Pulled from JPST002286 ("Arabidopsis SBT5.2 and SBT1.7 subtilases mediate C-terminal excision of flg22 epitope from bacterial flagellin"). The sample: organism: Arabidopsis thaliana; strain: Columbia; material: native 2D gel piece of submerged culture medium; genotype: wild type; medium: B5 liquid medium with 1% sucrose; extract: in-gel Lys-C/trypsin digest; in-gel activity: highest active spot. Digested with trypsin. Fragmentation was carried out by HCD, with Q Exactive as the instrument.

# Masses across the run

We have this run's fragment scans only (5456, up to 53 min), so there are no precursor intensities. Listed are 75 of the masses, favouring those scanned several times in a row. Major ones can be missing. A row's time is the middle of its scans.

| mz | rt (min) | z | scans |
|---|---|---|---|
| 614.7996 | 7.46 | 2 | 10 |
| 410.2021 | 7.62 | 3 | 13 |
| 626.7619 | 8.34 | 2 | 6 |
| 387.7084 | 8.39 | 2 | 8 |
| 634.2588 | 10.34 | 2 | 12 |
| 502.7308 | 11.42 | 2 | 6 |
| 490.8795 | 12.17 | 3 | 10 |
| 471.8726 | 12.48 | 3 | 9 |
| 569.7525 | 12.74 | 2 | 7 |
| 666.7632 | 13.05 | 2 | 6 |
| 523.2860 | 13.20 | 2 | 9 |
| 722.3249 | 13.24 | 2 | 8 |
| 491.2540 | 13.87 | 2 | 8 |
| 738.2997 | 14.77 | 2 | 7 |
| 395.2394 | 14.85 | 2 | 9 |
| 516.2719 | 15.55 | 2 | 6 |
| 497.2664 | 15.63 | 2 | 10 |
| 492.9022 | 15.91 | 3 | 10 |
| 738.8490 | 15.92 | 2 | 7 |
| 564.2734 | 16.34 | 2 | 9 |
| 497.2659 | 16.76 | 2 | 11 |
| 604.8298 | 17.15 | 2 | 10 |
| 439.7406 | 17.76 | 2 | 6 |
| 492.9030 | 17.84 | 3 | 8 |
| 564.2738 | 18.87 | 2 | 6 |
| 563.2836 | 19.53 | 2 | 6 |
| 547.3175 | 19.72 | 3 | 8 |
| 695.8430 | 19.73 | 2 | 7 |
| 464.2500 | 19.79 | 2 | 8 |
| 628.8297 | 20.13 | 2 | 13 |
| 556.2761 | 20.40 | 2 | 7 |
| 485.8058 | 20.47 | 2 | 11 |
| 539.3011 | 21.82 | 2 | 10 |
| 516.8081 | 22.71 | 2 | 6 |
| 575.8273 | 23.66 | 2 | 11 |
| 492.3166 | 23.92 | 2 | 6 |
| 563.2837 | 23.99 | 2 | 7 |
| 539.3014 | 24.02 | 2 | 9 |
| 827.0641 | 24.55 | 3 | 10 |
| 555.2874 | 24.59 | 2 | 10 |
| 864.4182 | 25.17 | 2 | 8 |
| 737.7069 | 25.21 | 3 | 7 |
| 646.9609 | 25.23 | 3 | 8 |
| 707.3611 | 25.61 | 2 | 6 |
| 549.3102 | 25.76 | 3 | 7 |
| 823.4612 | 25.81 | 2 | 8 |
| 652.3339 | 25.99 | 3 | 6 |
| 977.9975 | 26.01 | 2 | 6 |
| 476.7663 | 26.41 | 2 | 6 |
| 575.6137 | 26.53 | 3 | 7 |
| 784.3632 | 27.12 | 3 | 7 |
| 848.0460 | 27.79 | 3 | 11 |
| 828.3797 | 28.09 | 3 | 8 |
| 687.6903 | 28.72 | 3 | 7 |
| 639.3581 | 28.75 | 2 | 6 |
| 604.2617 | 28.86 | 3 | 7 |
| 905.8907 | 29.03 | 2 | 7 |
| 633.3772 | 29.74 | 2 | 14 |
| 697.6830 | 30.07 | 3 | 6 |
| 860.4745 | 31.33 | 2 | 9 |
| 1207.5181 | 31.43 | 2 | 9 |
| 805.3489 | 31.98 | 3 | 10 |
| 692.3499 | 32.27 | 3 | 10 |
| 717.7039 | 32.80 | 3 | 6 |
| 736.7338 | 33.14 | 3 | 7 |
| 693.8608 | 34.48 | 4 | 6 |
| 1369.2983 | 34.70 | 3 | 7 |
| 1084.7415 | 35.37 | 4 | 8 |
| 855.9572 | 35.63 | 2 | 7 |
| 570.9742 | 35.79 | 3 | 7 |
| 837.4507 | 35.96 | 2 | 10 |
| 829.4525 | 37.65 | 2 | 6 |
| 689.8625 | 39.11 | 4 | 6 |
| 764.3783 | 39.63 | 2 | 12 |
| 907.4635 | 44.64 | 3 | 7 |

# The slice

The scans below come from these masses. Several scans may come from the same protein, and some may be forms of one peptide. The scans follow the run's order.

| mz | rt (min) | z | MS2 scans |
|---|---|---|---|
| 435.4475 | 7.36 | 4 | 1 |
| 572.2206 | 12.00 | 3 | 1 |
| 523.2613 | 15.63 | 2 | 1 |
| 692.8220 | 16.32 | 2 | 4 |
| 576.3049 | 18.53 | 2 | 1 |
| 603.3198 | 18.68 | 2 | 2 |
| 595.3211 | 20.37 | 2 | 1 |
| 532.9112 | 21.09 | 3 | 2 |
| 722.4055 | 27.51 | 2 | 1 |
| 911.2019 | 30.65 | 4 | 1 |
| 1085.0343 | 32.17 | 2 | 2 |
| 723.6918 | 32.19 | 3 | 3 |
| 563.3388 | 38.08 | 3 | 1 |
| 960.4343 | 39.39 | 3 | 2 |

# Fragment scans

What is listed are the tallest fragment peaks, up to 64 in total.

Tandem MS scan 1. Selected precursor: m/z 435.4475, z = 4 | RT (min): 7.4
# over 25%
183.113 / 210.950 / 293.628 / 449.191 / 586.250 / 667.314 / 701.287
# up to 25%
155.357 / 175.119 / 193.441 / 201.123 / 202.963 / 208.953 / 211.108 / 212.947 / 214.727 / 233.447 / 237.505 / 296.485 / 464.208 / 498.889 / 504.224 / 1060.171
Leading candidate: EVGERNPNAADHC[Carbamidomethyl]NR
How sure: 90%
From: Stigma-specific STIG1-like protein 1 (At4g26880, Q9SZ28, Arabidopsis thaliana)
Peak assignments: {"175.119": "y1", "449.191": "y3", "586.250": "y4", "293.628": "y4 2+", "504.224": "y13 3+", "211.108": "b2-H2O", "667.314": "b6-H2O", "201.123": "a2"}

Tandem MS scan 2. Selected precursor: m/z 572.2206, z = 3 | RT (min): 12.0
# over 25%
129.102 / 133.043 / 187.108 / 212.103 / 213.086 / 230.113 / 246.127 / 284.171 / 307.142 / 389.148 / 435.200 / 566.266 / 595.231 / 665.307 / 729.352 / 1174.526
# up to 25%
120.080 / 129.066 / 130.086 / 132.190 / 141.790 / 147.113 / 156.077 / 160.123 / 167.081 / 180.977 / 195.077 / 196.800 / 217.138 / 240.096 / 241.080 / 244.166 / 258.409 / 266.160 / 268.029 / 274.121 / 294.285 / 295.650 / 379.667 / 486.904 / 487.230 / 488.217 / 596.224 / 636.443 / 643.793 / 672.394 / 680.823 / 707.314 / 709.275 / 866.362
Leading candidate: C[Carbamidomethyl]IDVSSDDNNC[Carbamidomethyl]GAC[Carbamidomethyl]K
How sure: 99%
From: Stigma-specific STIG1-like protein 1 (At4g26880, Q9SZ28, Arabidopsis thaliana)
Peak assignments: {"147.113": "y1", "307.142": "y2", "435.200": "y4", "595.231": "y5", "709.275": "y6", "274.121": "b2", "389.148": "b3", "488.217": "b4", "129.102": "y1-H2O", "130.086": "y1-NH3", "133.043": "a1", "246.127": "a2"}

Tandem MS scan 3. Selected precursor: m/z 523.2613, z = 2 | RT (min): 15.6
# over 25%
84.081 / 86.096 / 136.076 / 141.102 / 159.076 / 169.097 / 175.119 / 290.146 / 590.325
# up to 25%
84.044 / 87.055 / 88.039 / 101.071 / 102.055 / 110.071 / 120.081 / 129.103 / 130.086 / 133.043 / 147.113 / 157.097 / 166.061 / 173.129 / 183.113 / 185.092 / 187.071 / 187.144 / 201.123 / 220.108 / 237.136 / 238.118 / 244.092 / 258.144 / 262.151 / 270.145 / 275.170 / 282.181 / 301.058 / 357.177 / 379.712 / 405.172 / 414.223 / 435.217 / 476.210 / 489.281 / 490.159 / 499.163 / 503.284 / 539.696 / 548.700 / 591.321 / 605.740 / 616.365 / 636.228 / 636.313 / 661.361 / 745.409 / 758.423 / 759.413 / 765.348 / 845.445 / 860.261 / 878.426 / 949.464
Leading candidate: DANELDLQK
How sure: 99%
From: Carbohydrate-binding X8 domain-containing protein (At1g26450, Q9FZD0, Arabidopsis thaliana)
Peak assignments: {"147.113": "y1", "275.170": "y2", "503.284": "y4", "616.365": "y5", "745.409": "y6", "187.071": "b2", "129.103": "y1-H2O", "130.086": "y1-NH3", "258.144": "y2-NH3", "88.039": "a1", "159.076": "a2", "357.177": "internal NEL", "84.044": "Imm-E-H2O", "84.081": "Imm-K-NH3", "86.096": "Imm-L/I", "87.055": "Imm-N", "101.071": "Imm-Q", "102.055": "Imm-E"}

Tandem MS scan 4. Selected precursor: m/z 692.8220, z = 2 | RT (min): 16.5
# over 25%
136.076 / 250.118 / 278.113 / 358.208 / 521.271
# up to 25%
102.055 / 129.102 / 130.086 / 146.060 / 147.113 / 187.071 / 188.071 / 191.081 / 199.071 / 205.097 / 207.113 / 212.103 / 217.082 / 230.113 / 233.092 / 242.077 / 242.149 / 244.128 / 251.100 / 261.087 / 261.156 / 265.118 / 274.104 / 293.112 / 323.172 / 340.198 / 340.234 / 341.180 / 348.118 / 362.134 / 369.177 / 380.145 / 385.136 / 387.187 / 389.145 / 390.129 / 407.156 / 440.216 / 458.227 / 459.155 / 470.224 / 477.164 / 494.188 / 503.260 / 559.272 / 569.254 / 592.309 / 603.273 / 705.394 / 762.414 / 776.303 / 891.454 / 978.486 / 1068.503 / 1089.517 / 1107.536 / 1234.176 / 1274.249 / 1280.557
Leading candidate: NYESEGIAYPNK
How sure: 99%
From: Probable xyloglucan endotransglucosylase/hydrolase protein 26 (XTH26, Q9SVV2, Arabidopsis thaliana)
Peak assignments: {"147.113": "y1", "261.156": "y2", "358.208": "y3", "521.271": "y4", "592.309": "y5", "705.394": "y6", "762.414": "y7", "891.454": "y8", "978.486": "y9", "1107.536": "y10", "278.113": "b2", "407.156": "b3", "494.188": "b4", "129.102": "y1-H2O", "130.086": "y1-NH3", "244.128": "y2-NH3", "340.198": "y3-H2O", "341.180": "y3-NH3", "503.260": "y4-H2O", "1089.517": "y10-H2O", "261.087": "b2-NH3", "389.145": "b3-H2O", "390.129": "b3-NH3", "477.164": "b4-NH3", "776.303": "b7-NH3", "250.118": "a2", "187.071": "internal EG", "199.071": "internal ES-H2O", "212.103": "internal PN", "217.082": "internal ES", "242.149": "internal GIA", "265.118": "internal YE-CO", "274.104": "internal SEG", "293.112": "internal YE", "362.134": "internal YES-H2O", "380.145": "internal YES", "387.187": "internal SEGI", "102.055": "Imm-E", "136.076": "Imm-Y"}

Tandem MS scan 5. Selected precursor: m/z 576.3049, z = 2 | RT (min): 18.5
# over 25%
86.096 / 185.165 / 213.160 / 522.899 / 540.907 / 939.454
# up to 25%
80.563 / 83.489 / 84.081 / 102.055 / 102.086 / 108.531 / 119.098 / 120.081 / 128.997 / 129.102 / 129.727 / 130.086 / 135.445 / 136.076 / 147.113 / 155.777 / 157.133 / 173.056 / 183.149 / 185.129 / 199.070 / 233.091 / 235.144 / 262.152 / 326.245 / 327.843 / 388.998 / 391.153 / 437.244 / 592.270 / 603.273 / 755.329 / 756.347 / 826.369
Leading candidate: LVLAYNTDSR
How sure: 99%
From: Sialidase domain-containing protein (Q9FHH3, Arabidopsis thaliana)
Peak assignments: {"262.152": "y2", "592.270": "y5", "755.329": "y6", "826.369": "y7", "939.454": "y8", "213.160": "b2", "326.245": "b3", "185.165": "a2", "157.133": "internal LA-CO", "185.129": "internal LA", "86.096": "Imm-L/I", "136.076": "Imm-Y"}

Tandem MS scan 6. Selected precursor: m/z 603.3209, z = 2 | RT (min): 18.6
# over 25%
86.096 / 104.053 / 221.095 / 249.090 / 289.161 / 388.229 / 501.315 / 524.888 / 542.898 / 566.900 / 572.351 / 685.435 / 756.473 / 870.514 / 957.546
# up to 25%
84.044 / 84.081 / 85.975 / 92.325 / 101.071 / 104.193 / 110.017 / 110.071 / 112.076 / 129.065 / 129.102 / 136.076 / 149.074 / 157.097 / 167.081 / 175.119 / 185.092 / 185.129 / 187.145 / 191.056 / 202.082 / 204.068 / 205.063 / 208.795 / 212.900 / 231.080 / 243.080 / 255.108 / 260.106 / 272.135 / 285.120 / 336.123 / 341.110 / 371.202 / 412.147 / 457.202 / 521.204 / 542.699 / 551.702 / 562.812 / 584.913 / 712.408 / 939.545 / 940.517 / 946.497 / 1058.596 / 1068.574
Leading candidate: M[Oxidation]TSNALALVNR
How sure: 99%
From: hypothetical protein (At1g23205, A0A654EDD7, Arabidopsis thaliana)
Peak assignments: {"175.119": "y1", "289.161": "y2", "388.229": "y3", "501.315": "y4", "572.351": "y5", "685.435": "y6", "756.473": "y7", "870.514": "y8", "957.546": "y9", "1058.596": "y10", "249.090": "b2", "336.123": "b3", "521.204": "b5", "272.135": "y2-NH3", "371.202": "y3-NH3", "939.545": "y9-H2O", "940.517": "y9-NH3", "185.092": "b2-CH4SO", "231.080": "b2-H2O", "457.202": "b5-CH4SO", "221.095": "a2", "185.129": "internal AL", "202.082": "internal SN", "86.096": "Imm-L/I", "104.053": "Imm-M"}

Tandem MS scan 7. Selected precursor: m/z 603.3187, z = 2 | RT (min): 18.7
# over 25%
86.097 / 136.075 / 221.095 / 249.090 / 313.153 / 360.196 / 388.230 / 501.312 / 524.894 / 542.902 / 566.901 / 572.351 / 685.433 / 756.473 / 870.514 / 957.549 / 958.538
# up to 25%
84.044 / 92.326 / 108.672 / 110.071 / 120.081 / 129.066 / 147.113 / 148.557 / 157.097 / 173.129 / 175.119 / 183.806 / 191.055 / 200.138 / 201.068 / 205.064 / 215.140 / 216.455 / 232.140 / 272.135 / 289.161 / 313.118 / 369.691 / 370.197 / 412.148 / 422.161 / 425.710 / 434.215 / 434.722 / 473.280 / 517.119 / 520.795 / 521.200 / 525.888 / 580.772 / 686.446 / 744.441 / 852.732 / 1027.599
Same precursor as scan 6 and at about the same time. Shared peaks include scan 6's y2, y3, y4, y5, y6, y7, y8 and y9.
Leading candidate: M[Oxidation]TSNALALVNR
How sure: 99%
From: hypothetical protein (At1g23205, A0A654EDD7, Arabidopsis thaliana)
Peak assignments: {"175.119": "y1", "289.161": "y2", "388.230": "y3", "501.312": "y4", "572.351": "y5", "685.433": "y6", "756.473": "y7", "870.514": "y8", "957.549": "y9", "249.090": "b2", "521.200": "b5", "272.135": "y2-NH3", "520.795": "y10-H2O 2+", "221.095": "a2", "86.097": "Imm-L/I"}

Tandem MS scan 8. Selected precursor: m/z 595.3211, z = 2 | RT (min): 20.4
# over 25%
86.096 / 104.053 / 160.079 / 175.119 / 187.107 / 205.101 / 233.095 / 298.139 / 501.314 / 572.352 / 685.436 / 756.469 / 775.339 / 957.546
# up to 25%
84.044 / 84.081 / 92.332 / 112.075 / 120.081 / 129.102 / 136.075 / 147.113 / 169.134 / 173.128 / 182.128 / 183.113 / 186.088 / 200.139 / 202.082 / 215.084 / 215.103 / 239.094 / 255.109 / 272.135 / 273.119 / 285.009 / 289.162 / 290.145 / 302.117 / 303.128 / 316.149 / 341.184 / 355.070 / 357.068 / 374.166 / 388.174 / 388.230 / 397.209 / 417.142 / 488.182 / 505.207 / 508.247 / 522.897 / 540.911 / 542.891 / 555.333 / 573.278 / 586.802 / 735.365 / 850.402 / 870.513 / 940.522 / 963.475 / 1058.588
Relative to scan 7, the neutral mass is about 16.00 Da lighter. The peaks in common include that scan's y2, y3, y4, y5, y6, y7, y8 and y9. Shifted by that mass: scan 7's b2 to 233.095, b5 to 505.207.
Leading candidate: MTSNALALVNR
How sure: 99%
From: hypothetical protein (At1g23205, A0A654EDD7, Arabidopsis thaliana)
Peak assignments: {"175.119": "y1", "289.162": "y2", "388.230": "y3", "501.314": "y4", "572.352": "y5", "685.436": "y6", "756.469": "y7", "870.513": "y8", "957.546": "y9", "1058.588": "y10", "233.095": "b2", "505.207": "b5", "272.135": "y2-NH3", "940.522": "y9-NH3", "215.084": "b2-H2O", "302.117": "b3-H2O", "417.142": "b4-NH3", "488.182": "b5-NH3", "205.101": "a2", "586.802": "precursor-NH3 2+", "186.088": "internal NA", "202.082": "internal SN", "255.109": "internal SNA-H2O", "273.119": "internal SNA", "303.128": "internal TSN", "374.166": "internal TSNA", "86.096": "Imm-L/I", "104.053": "Imm-M"}

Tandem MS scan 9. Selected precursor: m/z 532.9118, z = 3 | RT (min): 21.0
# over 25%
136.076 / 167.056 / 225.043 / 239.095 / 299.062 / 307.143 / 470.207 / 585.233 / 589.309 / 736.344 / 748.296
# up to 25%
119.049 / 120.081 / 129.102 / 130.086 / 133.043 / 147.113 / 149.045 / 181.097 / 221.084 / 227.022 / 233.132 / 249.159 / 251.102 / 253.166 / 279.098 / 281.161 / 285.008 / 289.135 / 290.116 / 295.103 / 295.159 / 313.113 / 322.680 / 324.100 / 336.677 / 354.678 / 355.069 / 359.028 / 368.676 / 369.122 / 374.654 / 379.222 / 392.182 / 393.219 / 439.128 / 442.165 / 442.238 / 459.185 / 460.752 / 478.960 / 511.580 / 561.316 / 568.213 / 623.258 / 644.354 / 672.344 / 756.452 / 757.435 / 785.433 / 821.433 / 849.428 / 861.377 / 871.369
Leading candidate: IRDGFM[Oxidation]IYDYC[Carbamidomethyl]K
How sure: 99%
From: Probable xyloglucan endotransglucosylase/hydrolase protein 26 (XTH26, Q9SVV2, Arabidopsis thaliana)
Peak assignments: {"147.113": "y1", "307.143": "y2", "470.207": "y3", "585.233": "y4", "748.296": "y5", "374.654": "y5 2+", "861.377": "y6", "442.238": "b4", "589.309": "b5", "295.159": "b5 2+", "736.344": "b6", "368.676": "b6 2+", "849.428": "b7", "129.102": "y1-H2O", "130.086": "y1-NH3", "289.135": "y2-H2O", "290.116": "y2-NH3", "568.213": "y4-NH3", "253.166": "b2-NH3", "672.344": "b6-CH4SO", "785.433": "b7-CH4SO", "561.316": "a5", "821.433": "a7", "511.580": "precursor-CH4SO 3+", "251.102": "internal YD-CO", "279.098": "internal YD", "324.100": "internal YC[Carbamidomethyl]", "392.182": "internal IYD", "439.128": "internal DYC[Carbamidomethyl]", "120.081": "Imm-F", "133.043": "Imm-C(cam)", "136.076": "Imm-Y"}

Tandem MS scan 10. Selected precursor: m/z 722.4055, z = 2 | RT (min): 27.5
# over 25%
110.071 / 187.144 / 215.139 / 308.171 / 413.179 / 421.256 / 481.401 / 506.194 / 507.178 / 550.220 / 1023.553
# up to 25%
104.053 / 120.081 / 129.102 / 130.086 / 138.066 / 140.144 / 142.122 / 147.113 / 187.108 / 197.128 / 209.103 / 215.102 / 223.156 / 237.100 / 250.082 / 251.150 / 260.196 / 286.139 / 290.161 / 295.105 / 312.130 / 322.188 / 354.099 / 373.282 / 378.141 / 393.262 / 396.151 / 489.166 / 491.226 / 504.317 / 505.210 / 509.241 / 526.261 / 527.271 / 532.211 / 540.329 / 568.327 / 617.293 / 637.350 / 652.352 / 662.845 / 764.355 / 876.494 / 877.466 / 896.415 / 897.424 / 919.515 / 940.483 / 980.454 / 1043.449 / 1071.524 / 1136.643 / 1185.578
Leading candidate: VAHLFGSVEMLIK
How sure: 99%
From: Probable xyloglucan endotransglucosylase/hydrolase protein 26 (XTH26, Q9SVV2, Arabidopsis thaliana)
Peak assignments: {"147.113": "y1", "260.196": "y2", "373.282": "y3", "504.317": "y4", "876.494": "y8", "1023.553": "y9", "1136.643": "y10", "637.350": "y11 2+", "308.171": "b3", "421.256": "b4", "568.327": "b5", "940.483": "b9", "1071.524": "b10", "129.102": "y1-H2O", "130.086": "y1-NH3", "290.161": "b3-H2O", "527.271": "b10-H2O 2+", "393.262": "a4", "540.329": "a5", "322.188": "internal AHL", "104.053": "Imm-M", "110.071": "Imm-H", "120.081": "Imm-F"}

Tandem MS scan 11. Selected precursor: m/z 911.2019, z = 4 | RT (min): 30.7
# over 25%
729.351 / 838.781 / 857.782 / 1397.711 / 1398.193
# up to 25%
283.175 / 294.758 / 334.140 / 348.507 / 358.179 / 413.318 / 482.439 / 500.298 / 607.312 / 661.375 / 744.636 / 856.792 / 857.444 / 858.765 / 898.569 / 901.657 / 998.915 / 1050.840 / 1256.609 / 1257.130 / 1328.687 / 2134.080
Leading candidate: SM[Oxidation]VGTPLM[Oxidation]PGKPVDTYIFALYDENLKPGPSSER
How sure: 60%
From: Glucan endo-1,3-beta-glucosidase 7 (At4g34480, Q9M069, Arabidopsis thaliana), if the peptide is right
Peak assignments: {"729.351": "y7", "857.444": "y8", "607.312": "y11 2+", "334.140": "b3", "2134.080": "b20-NH3", "283.175": "internal PGK", "358.179": "internal PLM[Oxidation]"}

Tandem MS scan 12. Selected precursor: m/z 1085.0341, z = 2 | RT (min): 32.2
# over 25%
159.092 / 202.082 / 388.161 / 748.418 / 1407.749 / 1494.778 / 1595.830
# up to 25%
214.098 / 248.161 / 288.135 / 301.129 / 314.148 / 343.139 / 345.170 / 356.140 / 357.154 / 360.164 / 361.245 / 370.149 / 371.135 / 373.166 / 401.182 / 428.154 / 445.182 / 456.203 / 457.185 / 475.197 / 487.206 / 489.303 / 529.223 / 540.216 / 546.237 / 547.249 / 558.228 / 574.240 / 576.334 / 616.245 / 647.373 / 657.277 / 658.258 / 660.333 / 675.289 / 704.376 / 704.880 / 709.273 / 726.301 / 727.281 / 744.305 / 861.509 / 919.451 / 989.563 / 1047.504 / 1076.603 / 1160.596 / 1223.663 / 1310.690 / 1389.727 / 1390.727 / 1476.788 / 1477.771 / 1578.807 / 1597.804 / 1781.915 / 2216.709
Leading candidate: SNWWTSPSFSQLTASQLTK
How sure: 99%
From: Probable xyloglucan endotransglucosylase/hydrolase protein 26 (XTH26, Q9SVV2, Arabidopsis thaliana)
Peak assignments: {"248.161": "y2", "361.245": "y3", "489.303": "y4", "576.334": "y5", "647.373": "y6", "748.418": "y7", "861.509": "y8", "989.563": "y9", "1076.603": "y10", "1223.663": "y11", "1310.690": "y12", "1407.749": "y13", "704.376": "y13 2+", "1494.778": "y14", "1595.830": "y15", "1781.915": "y16", "202.082": "b2", "388.161": "b3", "574.240": "b4", "675.289": "b5", "1389.727": "y13-H2O", "1390.727": "y13-NH3", "1578.807": "y15-NH3", "370.149": "b3-H2O", "371.135": "b3-NH3", "657.277": "b5-H2O", "658.258": "b5-NH3", "744.305": "b6-H2O", "360.164": "a3", "288.135": "internal WT", "301.129": "internal NW", "345.170": "internal WW-CO", "373.166": "internal WW", "487.206": "internal NWW", "547.249": "internal PSFSQ", "660.333": "internal PSFSQL", "159.092": "Imm-W", "704.880": "y13 2+ isotope"}

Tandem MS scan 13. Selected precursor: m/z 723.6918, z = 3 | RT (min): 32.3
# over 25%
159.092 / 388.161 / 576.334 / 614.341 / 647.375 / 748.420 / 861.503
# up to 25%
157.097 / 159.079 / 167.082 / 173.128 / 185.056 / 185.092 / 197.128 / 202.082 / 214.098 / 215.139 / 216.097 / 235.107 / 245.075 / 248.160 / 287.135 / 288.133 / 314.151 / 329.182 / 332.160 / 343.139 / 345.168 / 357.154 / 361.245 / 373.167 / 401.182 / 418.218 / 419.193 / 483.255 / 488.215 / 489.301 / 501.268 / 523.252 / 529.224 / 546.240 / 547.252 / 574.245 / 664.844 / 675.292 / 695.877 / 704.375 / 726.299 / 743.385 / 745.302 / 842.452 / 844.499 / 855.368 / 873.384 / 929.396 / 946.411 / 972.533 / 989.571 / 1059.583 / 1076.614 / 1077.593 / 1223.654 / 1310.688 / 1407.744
The same neutral mass as scan 12, at another charge and at about the same time. Shared peaks include scan 12's y7, y8, y9, y10, y11, y12, y13 and y13 2+.
Leading candidate: SNWWTSPSFSQLTASQLTK
How sure: 99%
From: Probable xyloglucan endotransglucosylase/hydrolase protein 26 (XTH26, Q9SVV2, Arabidopsis thaliana)
Peak assignments: {"248.160": "y2", "361.245": "y3", "489.301": "y4", "576.334": "y5", "647.375": "y6", "748.420": "y7", "861.503": "y8", "989.571": "y9", "1076.614": "y10", "1223.654": "y11", "1310.688": "y12", "1407.744": "y13", "704.375": "y13 2+", "202.082": "b2", "388.161": "b3", "574.245": "b4", "675.292": "b5", "946.411": "b8", "972.533": "y9-NH3", "1059.583": "y10-NH3", "695.877": "y13-NH3 2+", "185.056": "b2-NH3", "745.302": "b6-NH3", "929.396": "b8-NH3", "157.097": "internal SP-CO", "167.082": "internal SP-H2O", "185.092": "internal SP", "197.128": "internal LT-H2O", "215.139": "internal LT", "216.097": "internal SQ", "235.107": "internal SF", "287.135": "internal ASQ", "288.133": "internal WT", "314.151": "internal PSF-H2O", "329.182": "internal SQL", "332.160": "internal PSF", "345.168": "internal WW-CO", "373.167": "internal WW", "419.193": "internal SPSF", "547.252": "internal PSFSQ", "159.092": "Imm-W"}
Likely co-fragmented peptide: TVFM[Oxidation]QSYIDEVVEPVGWR, 3+, precursor 724.35. Ions: y3 418.218, y5 614.341, y6 743.385, y7 842.452, b7 873.384

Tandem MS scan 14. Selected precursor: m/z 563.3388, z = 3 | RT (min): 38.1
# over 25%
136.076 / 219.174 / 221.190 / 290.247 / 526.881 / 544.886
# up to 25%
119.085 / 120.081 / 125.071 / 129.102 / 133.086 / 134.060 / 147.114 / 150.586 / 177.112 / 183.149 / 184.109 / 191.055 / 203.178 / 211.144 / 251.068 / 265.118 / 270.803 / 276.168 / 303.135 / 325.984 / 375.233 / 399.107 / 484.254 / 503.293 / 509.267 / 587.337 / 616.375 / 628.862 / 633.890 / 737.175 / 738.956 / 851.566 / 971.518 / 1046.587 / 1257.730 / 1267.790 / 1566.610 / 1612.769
Leading candidate: none found

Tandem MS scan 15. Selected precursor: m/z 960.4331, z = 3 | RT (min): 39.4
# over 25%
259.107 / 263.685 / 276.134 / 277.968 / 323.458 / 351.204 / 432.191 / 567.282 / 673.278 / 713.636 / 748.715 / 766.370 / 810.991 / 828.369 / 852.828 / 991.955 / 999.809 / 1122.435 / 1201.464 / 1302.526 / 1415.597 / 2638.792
Leading candidate: FQMSNVQTWLSAALTDEETC[Carbamidomethyl]TDGFK
How sure: 90%
From: hypothetical protein (At1g23205, A0A654EDD7, Arabidopsis thaliana)
Peak assignments: {"351.204": "y3", "567.282": "y5", "828.369": "y7", "1201.464": "y10", "1302.526": "y11", "1415.597": "y12", "276.134": "b2", "259.107": "b2-NH3", "432.191": "internal MSNV"}

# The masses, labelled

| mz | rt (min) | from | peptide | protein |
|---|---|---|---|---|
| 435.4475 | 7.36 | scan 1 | EVGERNPNAADHC[Carbamidomethyl]NR | At4g26880 |
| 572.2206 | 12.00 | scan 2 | C[Carbamidomethyl]IDVSSDDNNC[Carbamidomethyl]GAC[Carbamidomethyl]K | At4g26880 |
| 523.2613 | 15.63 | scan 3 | DANELDLQK | At1g26450 |
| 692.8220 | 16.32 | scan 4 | NYESEGIAYPNK | XTH26 |
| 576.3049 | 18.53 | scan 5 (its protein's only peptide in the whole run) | LVLAYNTDSR | Sialidase domain-containing protein (Q9FHH3) (rests on one peptide) |
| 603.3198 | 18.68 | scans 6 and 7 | M[Oxidation]TSNALALVNR | hypothetical protein (A0A654EDD7) |
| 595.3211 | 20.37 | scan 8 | MTSNALALVNR | hypothetical protein (A0A654EDD7) |
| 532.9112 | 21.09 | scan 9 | IRDGFM[Oxidation]IYDYC[Carbamidomethyl]K | XTH26 |
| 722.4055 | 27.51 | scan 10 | VAHLFGSVEMLIK | XTH26 |
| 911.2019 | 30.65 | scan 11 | SM[Oxidation]VGTPLM[Oxidation]PGKPVDTYIFALYDENLKPGPSSER (uncertain) | At4g34480, if the peptide is right |
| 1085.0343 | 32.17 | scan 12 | SNWWTSPSFSQLTASQLTK | XTH26 |
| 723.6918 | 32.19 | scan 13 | SNWWTSPSFSQLTASQLTK | XTH26 |
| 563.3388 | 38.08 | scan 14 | unlabelled | - |
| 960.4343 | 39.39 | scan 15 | FQMSNVQTWLSAALTDEETC[Carbamidomethyl]TDGFK | hypothetical protein (A0A654EDD7) |

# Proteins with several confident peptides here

- Scans 1 and 2: 2 peptides of Stigma-specific STIG1-like protein 1 (At4g26880, Q9SZ28, Arabidopsis thaliana). These scans cover residues 55-69 and 93-107 of its 152 residues.
- Scans 4, 9, 10, 12 and 13: 4 peptides of Probable xyloglucan endotransglucosylase/hydrolase protein 26 (XTH26, Q9SVV2, Arabidopsis thaliana). These scans cover residues 65-77, 169-180, 241-259 and 263-274 of its 292 residues.
- Scans 6, 7, 8 and 15: 2 peptides of hypothetical protein (At1g23205, A0A654EDD7, Arabidopsis thaliana). These scans cover residues 143-167 and 188-198 of its 205 residues.